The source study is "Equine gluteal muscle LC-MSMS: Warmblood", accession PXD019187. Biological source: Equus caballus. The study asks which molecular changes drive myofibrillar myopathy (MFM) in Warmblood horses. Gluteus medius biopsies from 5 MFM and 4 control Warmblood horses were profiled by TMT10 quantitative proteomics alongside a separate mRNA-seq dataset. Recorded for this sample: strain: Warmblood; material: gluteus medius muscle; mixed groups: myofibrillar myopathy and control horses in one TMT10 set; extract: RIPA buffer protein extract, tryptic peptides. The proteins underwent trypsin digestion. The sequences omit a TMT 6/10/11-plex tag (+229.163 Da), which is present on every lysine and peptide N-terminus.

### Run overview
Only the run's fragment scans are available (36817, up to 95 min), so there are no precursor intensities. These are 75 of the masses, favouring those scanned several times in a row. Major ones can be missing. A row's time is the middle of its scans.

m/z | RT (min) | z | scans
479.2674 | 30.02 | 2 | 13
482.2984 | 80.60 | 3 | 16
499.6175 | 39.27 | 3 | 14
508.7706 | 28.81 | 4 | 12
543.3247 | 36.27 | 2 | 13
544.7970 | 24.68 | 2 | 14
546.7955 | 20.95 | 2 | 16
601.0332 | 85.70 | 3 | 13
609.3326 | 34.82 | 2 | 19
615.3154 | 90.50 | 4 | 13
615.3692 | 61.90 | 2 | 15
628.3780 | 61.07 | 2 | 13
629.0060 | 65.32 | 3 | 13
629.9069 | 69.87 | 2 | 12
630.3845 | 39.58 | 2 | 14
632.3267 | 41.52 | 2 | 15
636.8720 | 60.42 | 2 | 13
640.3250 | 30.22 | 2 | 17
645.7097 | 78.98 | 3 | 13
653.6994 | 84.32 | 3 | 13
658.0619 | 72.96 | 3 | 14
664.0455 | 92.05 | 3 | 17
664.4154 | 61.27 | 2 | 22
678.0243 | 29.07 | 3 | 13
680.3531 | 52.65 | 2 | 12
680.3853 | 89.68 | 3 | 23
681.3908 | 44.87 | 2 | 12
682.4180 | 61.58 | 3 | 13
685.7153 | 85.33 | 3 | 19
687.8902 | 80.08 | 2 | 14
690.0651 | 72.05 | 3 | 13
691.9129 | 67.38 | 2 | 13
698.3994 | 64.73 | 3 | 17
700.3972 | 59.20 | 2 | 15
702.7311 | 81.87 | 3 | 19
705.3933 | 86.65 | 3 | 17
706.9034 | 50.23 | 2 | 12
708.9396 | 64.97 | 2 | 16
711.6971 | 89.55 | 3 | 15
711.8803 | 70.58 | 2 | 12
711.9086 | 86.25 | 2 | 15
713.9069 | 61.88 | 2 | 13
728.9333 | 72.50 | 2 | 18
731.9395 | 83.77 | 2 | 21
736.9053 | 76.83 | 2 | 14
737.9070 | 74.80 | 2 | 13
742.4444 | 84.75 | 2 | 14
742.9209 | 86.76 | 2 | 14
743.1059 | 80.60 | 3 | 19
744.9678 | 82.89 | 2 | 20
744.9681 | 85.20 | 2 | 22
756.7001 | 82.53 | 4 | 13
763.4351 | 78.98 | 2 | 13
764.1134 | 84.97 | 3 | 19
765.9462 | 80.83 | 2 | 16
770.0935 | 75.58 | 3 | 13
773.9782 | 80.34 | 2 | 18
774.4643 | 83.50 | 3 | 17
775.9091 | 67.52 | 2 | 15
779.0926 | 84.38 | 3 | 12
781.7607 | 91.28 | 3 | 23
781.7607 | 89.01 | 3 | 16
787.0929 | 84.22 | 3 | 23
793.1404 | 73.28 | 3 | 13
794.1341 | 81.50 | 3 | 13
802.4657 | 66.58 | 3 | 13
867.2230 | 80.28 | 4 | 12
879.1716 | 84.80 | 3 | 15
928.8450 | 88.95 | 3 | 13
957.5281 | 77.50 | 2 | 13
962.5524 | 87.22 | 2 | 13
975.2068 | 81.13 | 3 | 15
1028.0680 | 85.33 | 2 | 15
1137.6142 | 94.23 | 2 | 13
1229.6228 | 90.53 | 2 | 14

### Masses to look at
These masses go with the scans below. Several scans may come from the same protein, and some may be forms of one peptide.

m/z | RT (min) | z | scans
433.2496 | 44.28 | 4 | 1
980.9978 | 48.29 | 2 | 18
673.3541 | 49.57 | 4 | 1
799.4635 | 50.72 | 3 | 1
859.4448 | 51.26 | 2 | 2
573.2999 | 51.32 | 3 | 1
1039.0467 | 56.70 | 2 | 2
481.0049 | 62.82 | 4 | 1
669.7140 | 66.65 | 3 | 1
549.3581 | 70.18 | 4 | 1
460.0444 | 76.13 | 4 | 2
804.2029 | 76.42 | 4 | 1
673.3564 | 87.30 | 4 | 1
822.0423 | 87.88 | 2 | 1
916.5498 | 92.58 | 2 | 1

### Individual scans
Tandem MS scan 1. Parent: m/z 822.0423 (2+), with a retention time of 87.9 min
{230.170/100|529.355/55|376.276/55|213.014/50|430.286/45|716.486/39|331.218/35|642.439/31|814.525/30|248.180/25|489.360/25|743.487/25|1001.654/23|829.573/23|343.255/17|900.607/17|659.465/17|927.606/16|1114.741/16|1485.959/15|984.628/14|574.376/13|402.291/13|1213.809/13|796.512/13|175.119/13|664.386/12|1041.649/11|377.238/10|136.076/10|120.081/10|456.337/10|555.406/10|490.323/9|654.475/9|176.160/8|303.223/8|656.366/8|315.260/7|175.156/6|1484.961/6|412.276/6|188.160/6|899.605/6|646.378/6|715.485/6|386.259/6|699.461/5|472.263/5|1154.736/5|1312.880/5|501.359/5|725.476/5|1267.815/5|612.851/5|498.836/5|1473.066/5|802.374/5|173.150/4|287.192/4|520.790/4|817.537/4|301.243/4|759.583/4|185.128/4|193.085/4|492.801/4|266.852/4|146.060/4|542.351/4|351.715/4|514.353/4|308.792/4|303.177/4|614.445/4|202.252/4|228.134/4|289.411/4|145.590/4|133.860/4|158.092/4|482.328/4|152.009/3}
Peptide matches:
1) TVVLTALGGILK (99%)
From: Myoglobin (MB, P68082)
Assigned peaks: y1 (376.276), y2 (489.360), y4 (659.465), y5 (716.486), y6 (829.573), y7 (900.607), y8 (1001.654), y9 (1114.741), y10 (1213.809), y11 (1312.880), b1 (331.218), b2 (430.286), b3 (529.355), b4 (642.439), b5 (743.487), b6 (814.525), b7 (927.606), b8 (984.628), b9 (1041.649), b10 (1154.736), b11 (1267.815), y5-17 (699.461), b2-18 (412.276), b5-18 (725.476), b6-18 (796.512), a1 (303.223), a2 (402.291), a3 (501.359), a4 (614.445), a5 (715.485), a7 (899.605), int(AL) (185.128), int(LGG) (228.134), cleaved tag (230.170)

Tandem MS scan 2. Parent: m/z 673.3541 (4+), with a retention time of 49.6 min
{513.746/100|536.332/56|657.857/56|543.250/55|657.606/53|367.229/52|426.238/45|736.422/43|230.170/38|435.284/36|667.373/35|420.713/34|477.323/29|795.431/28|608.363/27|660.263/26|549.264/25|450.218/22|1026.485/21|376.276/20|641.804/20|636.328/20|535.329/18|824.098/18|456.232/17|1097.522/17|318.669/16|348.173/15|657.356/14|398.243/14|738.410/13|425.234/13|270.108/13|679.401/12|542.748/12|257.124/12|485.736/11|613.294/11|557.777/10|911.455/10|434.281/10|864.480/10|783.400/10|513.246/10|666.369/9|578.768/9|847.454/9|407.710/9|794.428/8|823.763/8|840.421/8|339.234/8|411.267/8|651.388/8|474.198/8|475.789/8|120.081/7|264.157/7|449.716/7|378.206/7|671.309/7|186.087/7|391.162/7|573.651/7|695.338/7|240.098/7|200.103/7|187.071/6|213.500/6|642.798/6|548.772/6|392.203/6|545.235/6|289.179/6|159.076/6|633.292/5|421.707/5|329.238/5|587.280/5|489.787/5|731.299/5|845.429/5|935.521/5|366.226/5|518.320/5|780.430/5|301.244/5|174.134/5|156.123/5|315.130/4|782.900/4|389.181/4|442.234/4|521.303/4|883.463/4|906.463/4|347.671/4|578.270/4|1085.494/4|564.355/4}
Peptide matches:
1) HPGDFGADAQGAMTKALELFR (99%)
From: Myoglobin (MB, P68082)
Assigned peaks: b1 (367.229), b3 (521.303), b4 (636.328), b4^2 (318.669), b5 (783.400), b5^2 (392.203), b6 (840.421), b6^2 (420.713), b7 (911.455), b7^2 (456.232), b8 (1026.485), b8^2 (513.746), b9 (1097.522), b9^2 (549.264), b10^2 (613.294), b11^2 (641.804), b11-17^2 (633.292), a1 (339.234), a7 (883.463), int(AQG) (257.124), int(PGD) (270.108), int(DAQ) (315.130), int(DFGA) (391.162), int(PGDFG) (474.198), int(PGDFGA) (545.235), immonium F (120.081), cleaved tag (230.170)

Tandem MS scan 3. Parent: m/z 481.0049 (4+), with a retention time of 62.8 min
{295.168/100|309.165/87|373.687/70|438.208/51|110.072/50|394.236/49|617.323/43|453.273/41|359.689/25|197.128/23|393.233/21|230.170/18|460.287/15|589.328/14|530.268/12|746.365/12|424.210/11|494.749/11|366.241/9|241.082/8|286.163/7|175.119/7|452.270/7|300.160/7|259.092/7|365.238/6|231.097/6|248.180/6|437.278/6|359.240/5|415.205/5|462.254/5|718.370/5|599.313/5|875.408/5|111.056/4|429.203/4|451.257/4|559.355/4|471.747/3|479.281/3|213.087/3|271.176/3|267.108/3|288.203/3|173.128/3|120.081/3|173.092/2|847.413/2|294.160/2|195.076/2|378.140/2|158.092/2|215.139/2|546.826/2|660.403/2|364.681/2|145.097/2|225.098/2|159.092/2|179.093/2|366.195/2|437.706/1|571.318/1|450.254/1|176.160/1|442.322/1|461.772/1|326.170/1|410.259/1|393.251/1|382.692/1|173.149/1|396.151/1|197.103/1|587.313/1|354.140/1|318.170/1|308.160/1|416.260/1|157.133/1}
Peptide matches:
1) YSHEEIAMATVTALR (99%)
From: Fructose-bisphosphate aldolase (ALDOA, A0A3Q2L254)
Assigned peaks: y1 (175.119), y2 (288.203), y3 (359.240), y4 (460.287), y5 (559.355), y6 (660.403), b1 (393.233), b3 (617.323), b3^2 (309.165), b4 (746.365), b4^2 (373.687), b5 (875.408), b5^2 (438.208), b6^2 (494.749), b7^2 (530.268), y1-17 (158.092), y2-17 (271.176), b2-18 (462.254), b3-18 (599.313), b3-18^2 (300.160), b4-18^2 (364.681), b5-18^2 (429.203), a1 (365.238), a2 (452.270), a3 (589.328), a4 (718.370), a5 (847.413), int(AT-28) (145.097), int(AT) (173.092), int(SH-28) (197.103), int(SH) (225.098), int(EE-28) (231.097), int(EE-18) (241.082), int(EE) (259.092), int(HE) (267.108), int(SHE) (354.140), int(HEE-18) (378.140), int(HEE) (396.151), immonium H (110.072), cleaved tag (230.170)

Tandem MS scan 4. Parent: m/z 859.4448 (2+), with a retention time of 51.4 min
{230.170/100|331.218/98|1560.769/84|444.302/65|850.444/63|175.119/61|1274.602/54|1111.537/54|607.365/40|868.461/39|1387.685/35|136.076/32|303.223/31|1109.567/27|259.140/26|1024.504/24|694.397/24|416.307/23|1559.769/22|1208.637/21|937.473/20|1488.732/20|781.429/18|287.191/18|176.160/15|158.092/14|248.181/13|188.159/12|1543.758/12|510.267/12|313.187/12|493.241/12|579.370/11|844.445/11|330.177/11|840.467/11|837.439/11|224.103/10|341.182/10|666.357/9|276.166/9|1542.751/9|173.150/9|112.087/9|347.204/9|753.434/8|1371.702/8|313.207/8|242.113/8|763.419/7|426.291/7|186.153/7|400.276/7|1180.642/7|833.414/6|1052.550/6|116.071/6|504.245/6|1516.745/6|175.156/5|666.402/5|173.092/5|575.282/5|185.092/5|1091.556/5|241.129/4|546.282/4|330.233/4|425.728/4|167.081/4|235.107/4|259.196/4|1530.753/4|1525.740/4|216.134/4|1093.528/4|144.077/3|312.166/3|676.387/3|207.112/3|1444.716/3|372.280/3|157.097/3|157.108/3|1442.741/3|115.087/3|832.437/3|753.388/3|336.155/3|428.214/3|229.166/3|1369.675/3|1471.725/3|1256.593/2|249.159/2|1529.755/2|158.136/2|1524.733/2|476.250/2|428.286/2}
Peptide matches:
1) TLYSSSPSGVYATR (99%)
From: Vimentin (VIM, F7B5C4)
Assigned peaks: y1 (175.119), y2 (276.166), y3 (347.204), y4 (510.267), y6 (666.357), y7 (753.388), y8 (850.444), y8^2 (425.728), y9 (937.473), y10 (1024.504), y11 (1111.537), y12 (1274.602), y13 (1387.685), b1 (331.218), b2 (444.302), b3 (607.365), b4 (694.397), b5 (781.429), b6 (868.461), b8 (1052.550), b9 (1109.567), b10 (1208.637), b11 (1371.702), b12 (1442.741), y1-18 (157.108), y1-17 (158.092), y2-17 (259.140), y3-17 (330.177), y4-17 (493.241), y8-18 (832.437), y8-17 (833.414), y10-17^2 (504.245), y11-18 (1093.528), y12-18 (1256.593), y13-18 (1369.675), b2-18 (426.291), b4-18 (676.387), b5-18 (763.419), b9-18 (1091.556), a1 (303.223), a2 (416.307), a3 (579.370), a4 (666.402), a5 (753.434), a6 (840.467), a10 (1180.642), int(GV) (157.097), int(SP-18) (167.081), int(AT) (173.092), int(SP) (185.092), int(YA-28) (207.112), int(PSG-18) (224.103), int(YA) (235.107), int(PSG) (242.113), int(YAT) (336.155), int(PSGV) (341.182), int(PSGVYA) (575.282), immonium R-17 (112.087), immonium Y (136.076), cleaved tag (230.170)

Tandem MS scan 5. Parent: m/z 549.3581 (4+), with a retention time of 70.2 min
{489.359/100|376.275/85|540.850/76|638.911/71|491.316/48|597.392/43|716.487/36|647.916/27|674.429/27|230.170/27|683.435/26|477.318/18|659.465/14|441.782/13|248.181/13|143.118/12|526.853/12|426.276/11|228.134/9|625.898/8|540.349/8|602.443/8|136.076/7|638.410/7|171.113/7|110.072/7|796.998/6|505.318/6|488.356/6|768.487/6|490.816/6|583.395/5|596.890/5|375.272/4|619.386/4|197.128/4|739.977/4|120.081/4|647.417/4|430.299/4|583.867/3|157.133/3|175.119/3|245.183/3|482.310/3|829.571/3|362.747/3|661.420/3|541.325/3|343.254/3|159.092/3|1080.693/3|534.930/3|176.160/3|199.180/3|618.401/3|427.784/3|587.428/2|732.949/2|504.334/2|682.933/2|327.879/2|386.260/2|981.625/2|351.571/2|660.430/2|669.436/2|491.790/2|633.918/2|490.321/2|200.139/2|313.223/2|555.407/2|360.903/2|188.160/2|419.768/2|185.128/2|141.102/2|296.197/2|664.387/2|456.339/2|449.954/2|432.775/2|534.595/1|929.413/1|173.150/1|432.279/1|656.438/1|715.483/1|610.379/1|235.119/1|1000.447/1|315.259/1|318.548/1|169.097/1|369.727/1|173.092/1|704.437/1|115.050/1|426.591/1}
Relative to scan 1, this peptide measures about 551.33 Da heavier. Shared peaks include that scan's y1, y2, y4, y5 and y6. Moved by the same mass: scan 1's b2 to 981.625 (b5 here), b3 to 1080.693 (b6 here).
Peptide matches:
1) KHGTVVLTALGGILK (99%)
From: Myoglobin (MB, P68082)
Assigned peaks: y1 (376.275), y2 (489.359), y2^2 (245.183), y3 (602.443), y4 (659.465), y5 (716.487), y6 (829.571), b1 (587.428), b2^2 (362.747), b4^2 (441.782), b5 (981.625), b5^2 (491.316), b5^3 (327.879), b6 (1080.693), b6^2 (540.850), b6^3 (360.903), b7^2 (597.392), b8^2 (647.916), b8^3 (432.279), b9^2 (683.435), b10^2 (739.977), b11^2 (768.487), b12^2 (796.998), b4-18^2 (432.775), b5-18^2 (482.310), b8-18^2 (638.911), b9-18^2 (674.429), int(GG) (115.050), int(LG-28) (143.118), int(AL-28) (157.133), int(LG) (171.113), int(TA) (173.092), int(AL) (185.128), int(LGG) (228.134), immonium H (110.072), cleaved tag (230.170)

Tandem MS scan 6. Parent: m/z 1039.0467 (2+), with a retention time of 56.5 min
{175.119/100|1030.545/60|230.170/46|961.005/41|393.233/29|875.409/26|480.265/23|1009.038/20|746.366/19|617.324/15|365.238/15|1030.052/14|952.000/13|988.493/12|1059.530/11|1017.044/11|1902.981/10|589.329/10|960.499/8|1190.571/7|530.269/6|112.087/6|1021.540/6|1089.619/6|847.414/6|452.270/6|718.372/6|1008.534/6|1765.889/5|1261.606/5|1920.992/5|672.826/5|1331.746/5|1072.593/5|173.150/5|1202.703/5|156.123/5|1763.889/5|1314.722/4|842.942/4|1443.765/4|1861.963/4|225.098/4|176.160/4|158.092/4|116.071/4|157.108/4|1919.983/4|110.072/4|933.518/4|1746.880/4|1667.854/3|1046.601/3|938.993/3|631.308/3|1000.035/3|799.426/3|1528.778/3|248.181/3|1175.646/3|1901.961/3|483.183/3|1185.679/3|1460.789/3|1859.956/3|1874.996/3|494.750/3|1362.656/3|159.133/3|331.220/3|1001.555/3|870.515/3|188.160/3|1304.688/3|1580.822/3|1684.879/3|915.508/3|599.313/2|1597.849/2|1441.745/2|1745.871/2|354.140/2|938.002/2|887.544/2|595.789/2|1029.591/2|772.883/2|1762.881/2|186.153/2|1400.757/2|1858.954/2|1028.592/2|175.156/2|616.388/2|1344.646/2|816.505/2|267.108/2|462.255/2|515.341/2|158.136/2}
Against scan 3, this peptide measures about 156.09 Da heavier. The peaks in common include scan 3's b1, b3, b4, b5 and y1. Shifted by that mass: that scan's y4 to 616.388 (y5 here), y6 to 816.505 (y7 here).
Peptide matches:
1) YSHEEIAMATVTALRR (99%)
From: Fructose-bisphosphate aldolase (ALDOA, A0A3Q2L254)
Assigned peaks: y1 (175.119), y2 (331.220), y4 (515.341), y5 (616.388), y7 (816.505), y8 (887.544), y10 (1089.619), y11 (1202.703), y12 (1331.746), y13 (1460.789), y14 (1597.849), y14^2 (799.426), y15 (1684.879), y15^2 (842.942), b1 (393.233), b2 (480.265), b3 (617.324), b4 (746.366), b5 (875.409), b6 (988.493), b7 (1059.530), b8 (1190.571), b8^2 (595.789), b9 (1261.606), b9^2 (631.308), b10 (1362.656), b14 (1746.880), b15 (1902.981), b15^2 (952.000), y1-18 (157.108), y1-17 (158.092), y8-17 (870.515), y9-17 (1001.555), y10-17 (1072.593), y11-17 (1185.679), y12-17 (1314.722), y14-17 (1580.822), y15-17 (1667.854), b2-18 (462.255), b3-18 (599.313), b10-18 (1344.646), b10-18^2 (672.826), b12-18^2 (772.883), a1 (365.238), a2 (452.270), a3 (589.329), a4 (718.372), a5 (847.414), a6 (960.499), a15 (1874.996), p-18^2 (1030.052), p-17^2 (1030.545), int(SH) (225.098), int(HE) (267.108), int(SHE) (354.140), int(SHEE) (483.183), immonium H (110.072), immonium R-17 (112.087), cleaved tag (230.170)

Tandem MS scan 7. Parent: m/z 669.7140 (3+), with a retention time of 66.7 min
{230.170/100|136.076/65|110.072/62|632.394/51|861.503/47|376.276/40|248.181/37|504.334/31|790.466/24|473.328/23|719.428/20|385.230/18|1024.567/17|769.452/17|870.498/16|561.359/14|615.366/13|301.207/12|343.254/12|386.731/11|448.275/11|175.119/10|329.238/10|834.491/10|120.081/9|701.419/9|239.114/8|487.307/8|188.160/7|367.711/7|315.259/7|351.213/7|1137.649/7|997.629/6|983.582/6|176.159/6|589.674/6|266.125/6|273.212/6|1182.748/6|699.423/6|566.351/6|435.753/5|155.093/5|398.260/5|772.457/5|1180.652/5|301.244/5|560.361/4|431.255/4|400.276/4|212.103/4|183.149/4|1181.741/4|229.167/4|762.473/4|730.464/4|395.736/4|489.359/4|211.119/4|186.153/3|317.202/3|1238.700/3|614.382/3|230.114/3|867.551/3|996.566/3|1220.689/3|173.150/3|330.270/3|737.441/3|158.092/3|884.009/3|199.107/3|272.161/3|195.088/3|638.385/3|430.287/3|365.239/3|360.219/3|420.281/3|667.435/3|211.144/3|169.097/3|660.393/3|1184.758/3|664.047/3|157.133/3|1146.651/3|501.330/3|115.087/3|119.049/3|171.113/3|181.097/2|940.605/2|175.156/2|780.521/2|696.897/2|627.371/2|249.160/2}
Peptide matches:
1) AFLASAAYLTHQQK (99%)
From: NADH dehydrogenase [ubiquinone] 1 beta subcomplex subunit 9 (NDUFB9, F7CIH7)
Assigned peaks: y1 (376.276), y2 (504.334), y4 (769.452), y4^2 (385.230), y5 (870.498), y5^2 (435.753), y6 (983.582), y7 (1146.651), b1 (301.207), b2 (448.275), b3 (561.359), b4 (632.394), b5 (719.428), b6 (790.466), b7 (861.503), b8 (1024.567), b9 (1137.649), b10 (1238.700), y2-17 (487.307), y3-17 (615.366), b4-18 (614.382), b5-18 (701.419), b6-18 (772.457), b10-18 (1220.689), a1 (273.212), a2 (420.281), a6 (762.473), a8 (996.566), p-17^3 (664.047), int(TH-28) (211.119), int(ASA-18) (212.103), int(ASA) (230.114), int(TH) (239.114), int(HQ) (266.125), int(LAS) (272.161), immonium H (110.072), immonium F (120.081), immonium Y (136.076), cleaved tag (230.170)

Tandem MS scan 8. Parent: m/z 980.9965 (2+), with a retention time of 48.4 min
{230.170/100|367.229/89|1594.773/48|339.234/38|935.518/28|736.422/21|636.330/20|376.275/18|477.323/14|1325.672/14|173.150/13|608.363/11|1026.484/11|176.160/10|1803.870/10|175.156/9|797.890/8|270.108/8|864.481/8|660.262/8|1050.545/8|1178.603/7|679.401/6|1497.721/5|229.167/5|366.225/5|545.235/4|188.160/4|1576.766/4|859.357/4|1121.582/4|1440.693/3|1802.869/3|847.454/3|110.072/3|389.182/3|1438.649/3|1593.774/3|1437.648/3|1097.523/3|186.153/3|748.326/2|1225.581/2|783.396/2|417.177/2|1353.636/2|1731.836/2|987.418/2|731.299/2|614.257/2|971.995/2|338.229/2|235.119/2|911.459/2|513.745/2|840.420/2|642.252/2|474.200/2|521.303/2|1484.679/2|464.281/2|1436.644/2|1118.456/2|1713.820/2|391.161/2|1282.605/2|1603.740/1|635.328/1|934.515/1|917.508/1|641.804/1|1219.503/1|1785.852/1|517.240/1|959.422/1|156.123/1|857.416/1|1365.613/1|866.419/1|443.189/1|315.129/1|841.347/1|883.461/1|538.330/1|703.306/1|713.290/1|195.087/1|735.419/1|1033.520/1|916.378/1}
Compared with scan 2, this peptide measures about 729.41 Da lighter. Recurring here: that scan's b4, b5, b6, b7, b8, b8^2, b9 and b11^2.
Peptide matches:
1) HPGDFGADAQGAMTK (99%)
From: Myoglobin (MB, P68082)
Assigned peaks: y1 (376.275), y2 (477.323), y3 (608.363), y4 (679.401), y5 (736.422), y6 (864.481), y7 (935.518), y8 (1050.545), y9 (1121.582), y10 (1178.603), y11 (1325.672), y12 (1440.693), y13 (1497.721), y14 (1594.773), y14^2 (797.890), b1 (367.229), b2 (464.281), b3 (521.303), b4 (636.330), b5 (783.396), b6 (840.420), b7 (911.459), b8 (1026.484), b8^2 (513.745), b9 (1097.523), b10 (1225.581), b11 (1282.605), b11^2 (641.804), b12 (1353.636), b13 (1484.679), y6-17 (847.454), y7-18 (917.508), y8-17 (1033.520), y14-18 (1576.766), a1 (339.234), a7 (883.461), p-18^2 (971.995), int(PGD) (270.108), int(DAQ) (315.129), int(DFGA) (391.161), int(PGDF) (417.177), int(PGDFG) (474.200), int(PGDFGA) (545.235), immonium H (110.072), cleaved tag (230.170)

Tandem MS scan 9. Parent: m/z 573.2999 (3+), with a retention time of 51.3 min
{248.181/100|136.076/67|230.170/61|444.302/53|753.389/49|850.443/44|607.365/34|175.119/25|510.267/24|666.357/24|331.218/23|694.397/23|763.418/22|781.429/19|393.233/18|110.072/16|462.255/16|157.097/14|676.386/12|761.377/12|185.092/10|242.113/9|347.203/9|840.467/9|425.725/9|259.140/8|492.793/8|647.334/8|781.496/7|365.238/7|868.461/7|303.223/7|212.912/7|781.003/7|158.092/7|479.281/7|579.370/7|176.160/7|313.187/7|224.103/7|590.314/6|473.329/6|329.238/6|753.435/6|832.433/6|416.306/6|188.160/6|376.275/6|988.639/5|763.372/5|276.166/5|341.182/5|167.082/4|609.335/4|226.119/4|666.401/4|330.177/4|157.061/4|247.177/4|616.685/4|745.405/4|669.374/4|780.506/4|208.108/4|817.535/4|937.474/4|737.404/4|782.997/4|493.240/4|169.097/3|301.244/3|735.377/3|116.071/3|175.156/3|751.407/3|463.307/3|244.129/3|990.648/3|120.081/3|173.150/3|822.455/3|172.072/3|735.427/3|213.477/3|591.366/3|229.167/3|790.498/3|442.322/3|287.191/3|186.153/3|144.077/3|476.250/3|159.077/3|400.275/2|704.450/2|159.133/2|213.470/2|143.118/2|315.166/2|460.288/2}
The same neutral mass as scan 4, in a different charge state and at about the same time. The peaks in common include that scan's y2, y3, y4, y6, y7, y8, y8^2 and y9.
Peptide matches:
1) TLYSSSPSGVYATR (99%)
From: Vimentin (VIM, F7B5C4)
Assigned peaks: y1 (175.119), y2 (276.166), y3 (347.203), y4 (510.267), y5 (609.335), y6 (666.357), y7 (753.389), y8 (850.443), y8^2 (425.725), y9 (937.474), b1 (331.218), b2 (444.302), b3 (607.365), b4 (694.397), b5 (781.429), b6 (868.461), y1-17 (158.092), y2-17 (259.140), y3-17 (330.177), y4-17 (493.240), y7-18 (735.377), y8-18 (832.433), b4-18 (676.386), b5-18 (763.418), a1 (303.223), a2 (416.306), a3 (579.370), a4 (666.401), a5 (753.435), a6 (840.467), int(GV) (157.097), int(SP-18) (167.082), int(SP) (185.092), int(PSG-18) (224.103), int(SGV-18) (226.119), int(PSG) (242.113), int(SGV) (244.129), int(PSGV) (341.182), immonium Y (136.076), cleaved tag (230.170)

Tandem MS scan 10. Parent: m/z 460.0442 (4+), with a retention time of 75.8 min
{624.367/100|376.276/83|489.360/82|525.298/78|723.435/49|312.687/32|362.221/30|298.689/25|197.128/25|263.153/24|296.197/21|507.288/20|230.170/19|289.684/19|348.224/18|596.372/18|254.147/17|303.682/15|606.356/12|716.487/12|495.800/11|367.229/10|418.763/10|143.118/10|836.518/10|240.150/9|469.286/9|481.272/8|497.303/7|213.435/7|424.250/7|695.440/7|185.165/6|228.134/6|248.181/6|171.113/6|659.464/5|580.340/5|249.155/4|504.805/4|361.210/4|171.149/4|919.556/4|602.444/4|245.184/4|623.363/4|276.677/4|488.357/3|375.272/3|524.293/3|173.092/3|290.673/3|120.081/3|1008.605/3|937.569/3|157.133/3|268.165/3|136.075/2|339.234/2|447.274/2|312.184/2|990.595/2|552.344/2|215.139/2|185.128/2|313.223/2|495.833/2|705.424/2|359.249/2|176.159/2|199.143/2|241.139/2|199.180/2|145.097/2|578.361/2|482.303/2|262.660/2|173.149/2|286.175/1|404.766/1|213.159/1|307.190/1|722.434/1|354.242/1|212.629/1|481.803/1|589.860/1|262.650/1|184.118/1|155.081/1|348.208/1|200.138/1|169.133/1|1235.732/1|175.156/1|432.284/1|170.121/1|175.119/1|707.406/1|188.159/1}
Against scan 1, this peptide measures about 194.08 Da heavier. Recurring here: scan 1's y1, y2, y4 and y5. Moved by the same mass: scan 1's b1 to 525.298 (b3 here), b2 to 624.367 (b4 here), b3 to 723.435 (b5 here), b4 to 836.518 (b6 here), b5 to 937.569 (b7 here).
Peptide matches:
1) HGTVVLTALGGILK (99%)
From: Myoglobin (MB, P68082)
Assigned peaks: y1 (376.276), y2 (489.360), y2^2 (245.184), y3 (602.444), y4 (659.464), y5 (716.487), y12^4 (354.242), b1 (367.229), b1^2 (184.118), b2 (424.250), b2^2 (212.629), b3 (525.298), b3^2 (263.153), b4 (624.367), b4^2 (312.687), b5 (723.435), b5^2 (362.221), b6 (836.518), b6^2 (418.763), b7 (937.569), b7^2 (469.286), b8 (1008.605), b8^2 (504.805), b10^2 (589.860), b11 (1235.732), y1-17 (359.249), b3-18 (507.288), b3-18^2 (254.147), b4-18 (606.356), b4-18^2 (303.682), b5-18 (705.424), b7-18 (919.556), b8-18 (990.595), b8-18^2 (495.800), b9-18^2 (552.344), a1 (339.234), a3 (497.303), a4 (596.372), a5 (695.440), int(LG-28) (143.118), int(TA-28) (145.097), int(TA-18) (155.081), int(AL-28) (157.133), int(LG) (171.113), int(VV-28) (171.149), int(TA) (173.092), int(AL) (185.128), int(VL-28) (185.165), int(LT-18) (197.128), int(VV) (199.143), int(VL) (213.159), int(LT) (215.139), int(LGG) (228.134), int(LTA-18) (268.165), int(LTA) (286.175), cleaved tag (230.170)

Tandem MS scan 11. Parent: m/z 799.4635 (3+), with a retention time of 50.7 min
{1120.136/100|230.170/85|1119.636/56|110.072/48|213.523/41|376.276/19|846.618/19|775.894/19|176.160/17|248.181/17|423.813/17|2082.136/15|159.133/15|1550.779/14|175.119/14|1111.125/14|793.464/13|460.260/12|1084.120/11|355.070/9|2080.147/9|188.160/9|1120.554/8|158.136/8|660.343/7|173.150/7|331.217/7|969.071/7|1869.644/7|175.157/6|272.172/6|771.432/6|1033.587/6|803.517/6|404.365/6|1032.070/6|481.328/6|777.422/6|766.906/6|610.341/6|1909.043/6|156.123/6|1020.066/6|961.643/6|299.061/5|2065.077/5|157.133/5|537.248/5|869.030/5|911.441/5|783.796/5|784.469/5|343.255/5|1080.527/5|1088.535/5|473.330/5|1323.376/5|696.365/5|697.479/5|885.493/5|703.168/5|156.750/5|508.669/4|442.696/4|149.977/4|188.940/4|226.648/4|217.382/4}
Peptide matches:
1) TEAEMKASEDLKK (99%)
From: Myoglobin (MB, P68082)
Assigned peaks: y1 (376.276), y3 (846.618), y3^2 (423.813), y4 (961.643), y4^2 (481.328), y8^2 (803.517), y9^2 (869.030), y11^2 (969.071), y12^2 (1033.587), b1 (331.217), b2 (460.260), b4 (660.343), b7^2 (610.341), b10 (1550.779), b10^2 (775.894), p-18^3 (793.464), cleaved tag (230.170)

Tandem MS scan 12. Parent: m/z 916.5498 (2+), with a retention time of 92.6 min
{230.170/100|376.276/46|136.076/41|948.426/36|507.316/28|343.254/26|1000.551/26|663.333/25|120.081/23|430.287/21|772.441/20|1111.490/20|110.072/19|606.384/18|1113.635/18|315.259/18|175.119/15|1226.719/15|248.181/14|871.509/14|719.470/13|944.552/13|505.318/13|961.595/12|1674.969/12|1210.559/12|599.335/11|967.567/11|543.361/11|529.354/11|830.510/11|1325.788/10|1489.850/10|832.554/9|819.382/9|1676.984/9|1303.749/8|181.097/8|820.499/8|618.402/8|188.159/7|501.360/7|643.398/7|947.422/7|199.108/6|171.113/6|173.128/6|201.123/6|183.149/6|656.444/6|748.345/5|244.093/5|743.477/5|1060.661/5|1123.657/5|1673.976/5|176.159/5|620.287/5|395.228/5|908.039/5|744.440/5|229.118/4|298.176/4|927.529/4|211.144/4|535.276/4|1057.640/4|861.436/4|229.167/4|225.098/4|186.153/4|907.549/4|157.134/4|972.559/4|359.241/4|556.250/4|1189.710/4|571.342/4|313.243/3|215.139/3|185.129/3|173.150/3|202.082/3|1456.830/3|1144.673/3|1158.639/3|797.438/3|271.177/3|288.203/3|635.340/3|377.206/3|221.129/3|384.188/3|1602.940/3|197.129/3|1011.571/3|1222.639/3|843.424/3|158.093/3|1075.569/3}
Peptide matches:
1) ISVNEVELLVMK (99%)
From: 26S proteasome non-ATPase regulatory subunit 13 (PSMD13, A0A5F5PPJ1)
Assigned peaks: y1 (376.276), y2 (507.316), y3 (606.384), y4 (719.470), y5 (832.554), y6 (961.595), y7 (1060.661), y8 (1189.710), y9 (1303.749), y11 (1489.850), b1 (343.254), b2 (430.287), b3 (529.354), b4 (643.398), b5 (772.441), b6 (871.509), b7 (1000.551), b8 (1113.635), b9 (1226.719), b10 (1325.788), b11 (1456.830), a1 (315.259), a3 (501.360), a5 (744.440), a7 (972.559), p-18^2 (907.549), p-17^2 (908.039), cleaved tag (230.170)

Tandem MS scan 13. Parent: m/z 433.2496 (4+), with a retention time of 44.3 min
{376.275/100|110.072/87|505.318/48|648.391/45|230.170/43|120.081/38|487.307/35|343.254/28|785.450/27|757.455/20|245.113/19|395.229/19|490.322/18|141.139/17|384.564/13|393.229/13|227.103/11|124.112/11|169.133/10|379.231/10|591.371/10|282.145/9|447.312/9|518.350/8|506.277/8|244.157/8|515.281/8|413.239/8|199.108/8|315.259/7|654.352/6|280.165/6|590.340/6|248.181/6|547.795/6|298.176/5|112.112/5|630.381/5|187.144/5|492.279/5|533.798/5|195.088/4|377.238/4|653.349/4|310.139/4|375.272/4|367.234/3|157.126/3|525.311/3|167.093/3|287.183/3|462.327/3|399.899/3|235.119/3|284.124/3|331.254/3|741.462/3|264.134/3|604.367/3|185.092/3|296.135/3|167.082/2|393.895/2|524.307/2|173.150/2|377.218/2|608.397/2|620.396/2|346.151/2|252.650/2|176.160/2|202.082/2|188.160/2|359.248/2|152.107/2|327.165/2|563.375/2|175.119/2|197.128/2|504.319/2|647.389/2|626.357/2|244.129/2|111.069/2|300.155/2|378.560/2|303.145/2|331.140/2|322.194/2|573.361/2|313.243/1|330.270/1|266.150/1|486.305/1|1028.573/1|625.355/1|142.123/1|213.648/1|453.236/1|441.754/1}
Peptide matches:
1) LFTGHPETLEK (99%)
From: Myoglobin (MB, P68082)
Assigned peaks: y1 (376.275), y2 (505.318), b1 (343.254), b2 (490.322), b3 (591.371), b4 (648.391), b5 (785.450), b5^2 (393.229), b6^2 (441.754), b7^2 (506.277), y1-17 (359.248), y2-18 (487.307), y2-18^2 (244.157), b3-18 (573.361), b4-18 (630.381), b8-18^2 (547.795), a1 (315.259), a2 (462.327), a3 (563.375), a4 (620.396), a5 (757.455), int(GH-28) (167.093), int(GH) (195.088), int(PE-28) (199.108), int(PE) (227.103), int(HP) (235.119), int(TGH) (296.135), immonium H (110.072), immonium F (120.081), cleaved tag (230.170)

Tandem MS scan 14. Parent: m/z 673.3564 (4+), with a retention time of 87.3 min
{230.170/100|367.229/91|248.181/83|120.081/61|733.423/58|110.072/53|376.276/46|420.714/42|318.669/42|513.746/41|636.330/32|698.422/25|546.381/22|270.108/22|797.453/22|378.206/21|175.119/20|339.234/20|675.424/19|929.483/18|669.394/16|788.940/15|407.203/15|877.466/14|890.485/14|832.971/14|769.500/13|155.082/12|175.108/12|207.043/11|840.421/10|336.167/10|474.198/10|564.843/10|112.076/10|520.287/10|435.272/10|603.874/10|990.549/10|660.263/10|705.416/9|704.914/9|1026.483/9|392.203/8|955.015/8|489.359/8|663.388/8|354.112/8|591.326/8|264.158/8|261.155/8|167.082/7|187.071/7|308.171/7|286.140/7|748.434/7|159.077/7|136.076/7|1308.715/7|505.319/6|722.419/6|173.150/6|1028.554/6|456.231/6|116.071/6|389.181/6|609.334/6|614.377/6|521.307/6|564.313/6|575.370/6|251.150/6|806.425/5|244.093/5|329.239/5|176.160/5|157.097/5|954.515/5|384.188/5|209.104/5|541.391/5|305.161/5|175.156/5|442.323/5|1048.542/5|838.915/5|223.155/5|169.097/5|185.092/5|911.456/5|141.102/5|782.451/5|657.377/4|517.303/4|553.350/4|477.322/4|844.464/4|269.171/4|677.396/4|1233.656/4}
The same precursor as scan 2, but 38 min later. Shared peaks include that scan's b4^2, b5^2, b6, b6^2, b7, b7^2, b8 and b8^2.
Peptide matches:
1) HPGDFGADAQGAMTKALELFR (99%)
From: Myoglobin (MB, P68082)
Assigned peaks: y1 (175.119), y3 (435.272), y4 (564.313), y5 (677.396), y6 (748.434), y7^2 (553.350), y8^2 (603.874), y9^2 (669.394), y10^2 (704.914), y11^2 (733.423), y12^2 (797.453), y13^2 (832.971), y14^2 (890.485), y16^2 (954.515), b1 (367.229), b3 (521.307), b3^2 (261.155), b4 (636.330), b4^2 (318.669), b5^2 (392.203), b6 (840.421), b6^2 (420.714), b7 (911.456), b7^2 (456.231), b8 (1026.483), b8^2 (513.746), y2-17 (305.161), y12-17^2 (788.940), a1 (339.234), int(PG) (155.082), int(AD-28) (159.077), int(AD) (187.071), int(GAD) (244.093), int(PGD) (270.108), int(PGDFG) (474.198), immonium H (110.072), immonium F (120.081), cleaved tag (230.170), y10^2 isotope (705.416), y16^2 isotope (955.015)

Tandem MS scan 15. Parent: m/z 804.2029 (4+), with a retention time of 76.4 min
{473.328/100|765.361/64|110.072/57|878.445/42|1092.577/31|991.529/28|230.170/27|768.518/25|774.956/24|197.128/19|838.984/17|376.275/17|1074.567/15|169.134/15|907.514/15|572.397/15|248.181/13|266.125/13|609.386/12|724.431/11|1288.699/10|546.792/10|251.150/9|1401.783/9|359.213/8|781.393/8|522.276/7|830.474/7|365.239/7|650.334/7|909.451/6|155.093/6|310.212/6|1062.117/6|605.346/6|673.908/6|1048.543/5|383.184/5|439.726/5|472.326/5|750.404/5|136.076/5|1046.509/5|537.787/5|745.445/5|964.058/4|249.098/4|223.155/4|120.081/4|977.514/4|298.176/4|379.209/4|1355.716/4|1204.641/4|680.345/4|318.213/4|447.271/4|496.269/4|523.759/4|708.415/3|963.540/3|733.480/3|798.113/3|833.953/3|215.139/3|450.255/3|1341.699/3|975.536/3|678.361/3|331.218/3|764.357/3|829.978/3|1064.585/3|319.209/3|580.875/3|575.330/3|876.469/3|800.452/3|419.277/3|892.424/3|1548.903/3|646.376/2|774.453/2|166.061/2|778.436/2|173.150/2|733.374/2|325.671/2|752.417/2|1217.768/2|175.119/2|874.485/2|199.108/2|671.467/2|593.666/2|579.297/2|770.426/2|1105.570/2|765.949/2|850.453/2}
Peptide matches:
1) EYQDLLNVKMALDIEIATYRK (99%)
From: Vimentin (VIM, F7B5C4)
Assigned peaks: y1 (376.275), b1 (359.213), b2 (522.276), b3 (650.334), b4 (765.361), b5 (878.445), b6 (991.529), b7 (1105.570), b8 (1204.641), a1 (331.218), a5 (850.453), a6 (963.540), immonium Y (136.076), cleaved tag (230.170)

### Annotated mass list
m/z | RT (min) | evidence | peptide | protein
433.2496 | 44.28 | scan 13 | LFTGHPETLEK | MB
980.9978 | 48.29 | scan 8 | HPGDFGADAQGAMTK | MB
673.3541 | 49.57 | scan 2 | HPGDFGADAQGAMTKALELFR | MB
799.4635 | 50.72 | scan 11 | TEAEMKASEDLKK | MB
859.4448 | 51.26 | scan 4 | TLYSSSPSGVYATR | VIM
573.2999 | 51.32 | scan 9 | TLYSSSPSGVYATR | VIM
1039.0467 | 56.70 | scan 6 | YSHEEIAMATVTALRR | ALDOA
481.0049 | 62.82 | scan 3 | YSHEEIAMATVTALR | ALDOA
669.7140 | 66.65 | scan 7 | AFLASAAYLTHQQK | NDUFB9
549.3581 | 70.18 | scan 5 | KHGTVVLTALGGILK | MB
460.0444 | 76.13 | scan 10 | HGTVVLTALGGILK | MB
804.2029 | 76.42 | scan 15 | EYQDLLNVKMALDIEIATYRK | VIM
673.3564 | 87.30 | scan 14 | HPGDFGADAQGAMTKALELFR | MB
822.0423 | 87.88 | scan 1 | TVVLTALGGILK | MB
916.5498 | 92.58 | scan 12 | ISVNEVELLVMK | PSMD13

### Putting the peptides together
- Scans 1, 2, 5, 8, 10, 11, 13 and 14: 7 peptides of Myoglobin (MB, P68082). These scans cover residues 33-43, 52-78 and 120-140 of its 154 residues.
- Scans 3 and 6: 2 peptides of Fructose-bisphosphate aldolase (ALDOA, A0A3Q2L254). These scans cover residues 288-303 of its 408 residues.
- Scans 4, 9 and 15: 2 peptides of Vimentin (VIM, F7B5C4). These scans cover residues 51-64 and 382-402 of its 471 residues.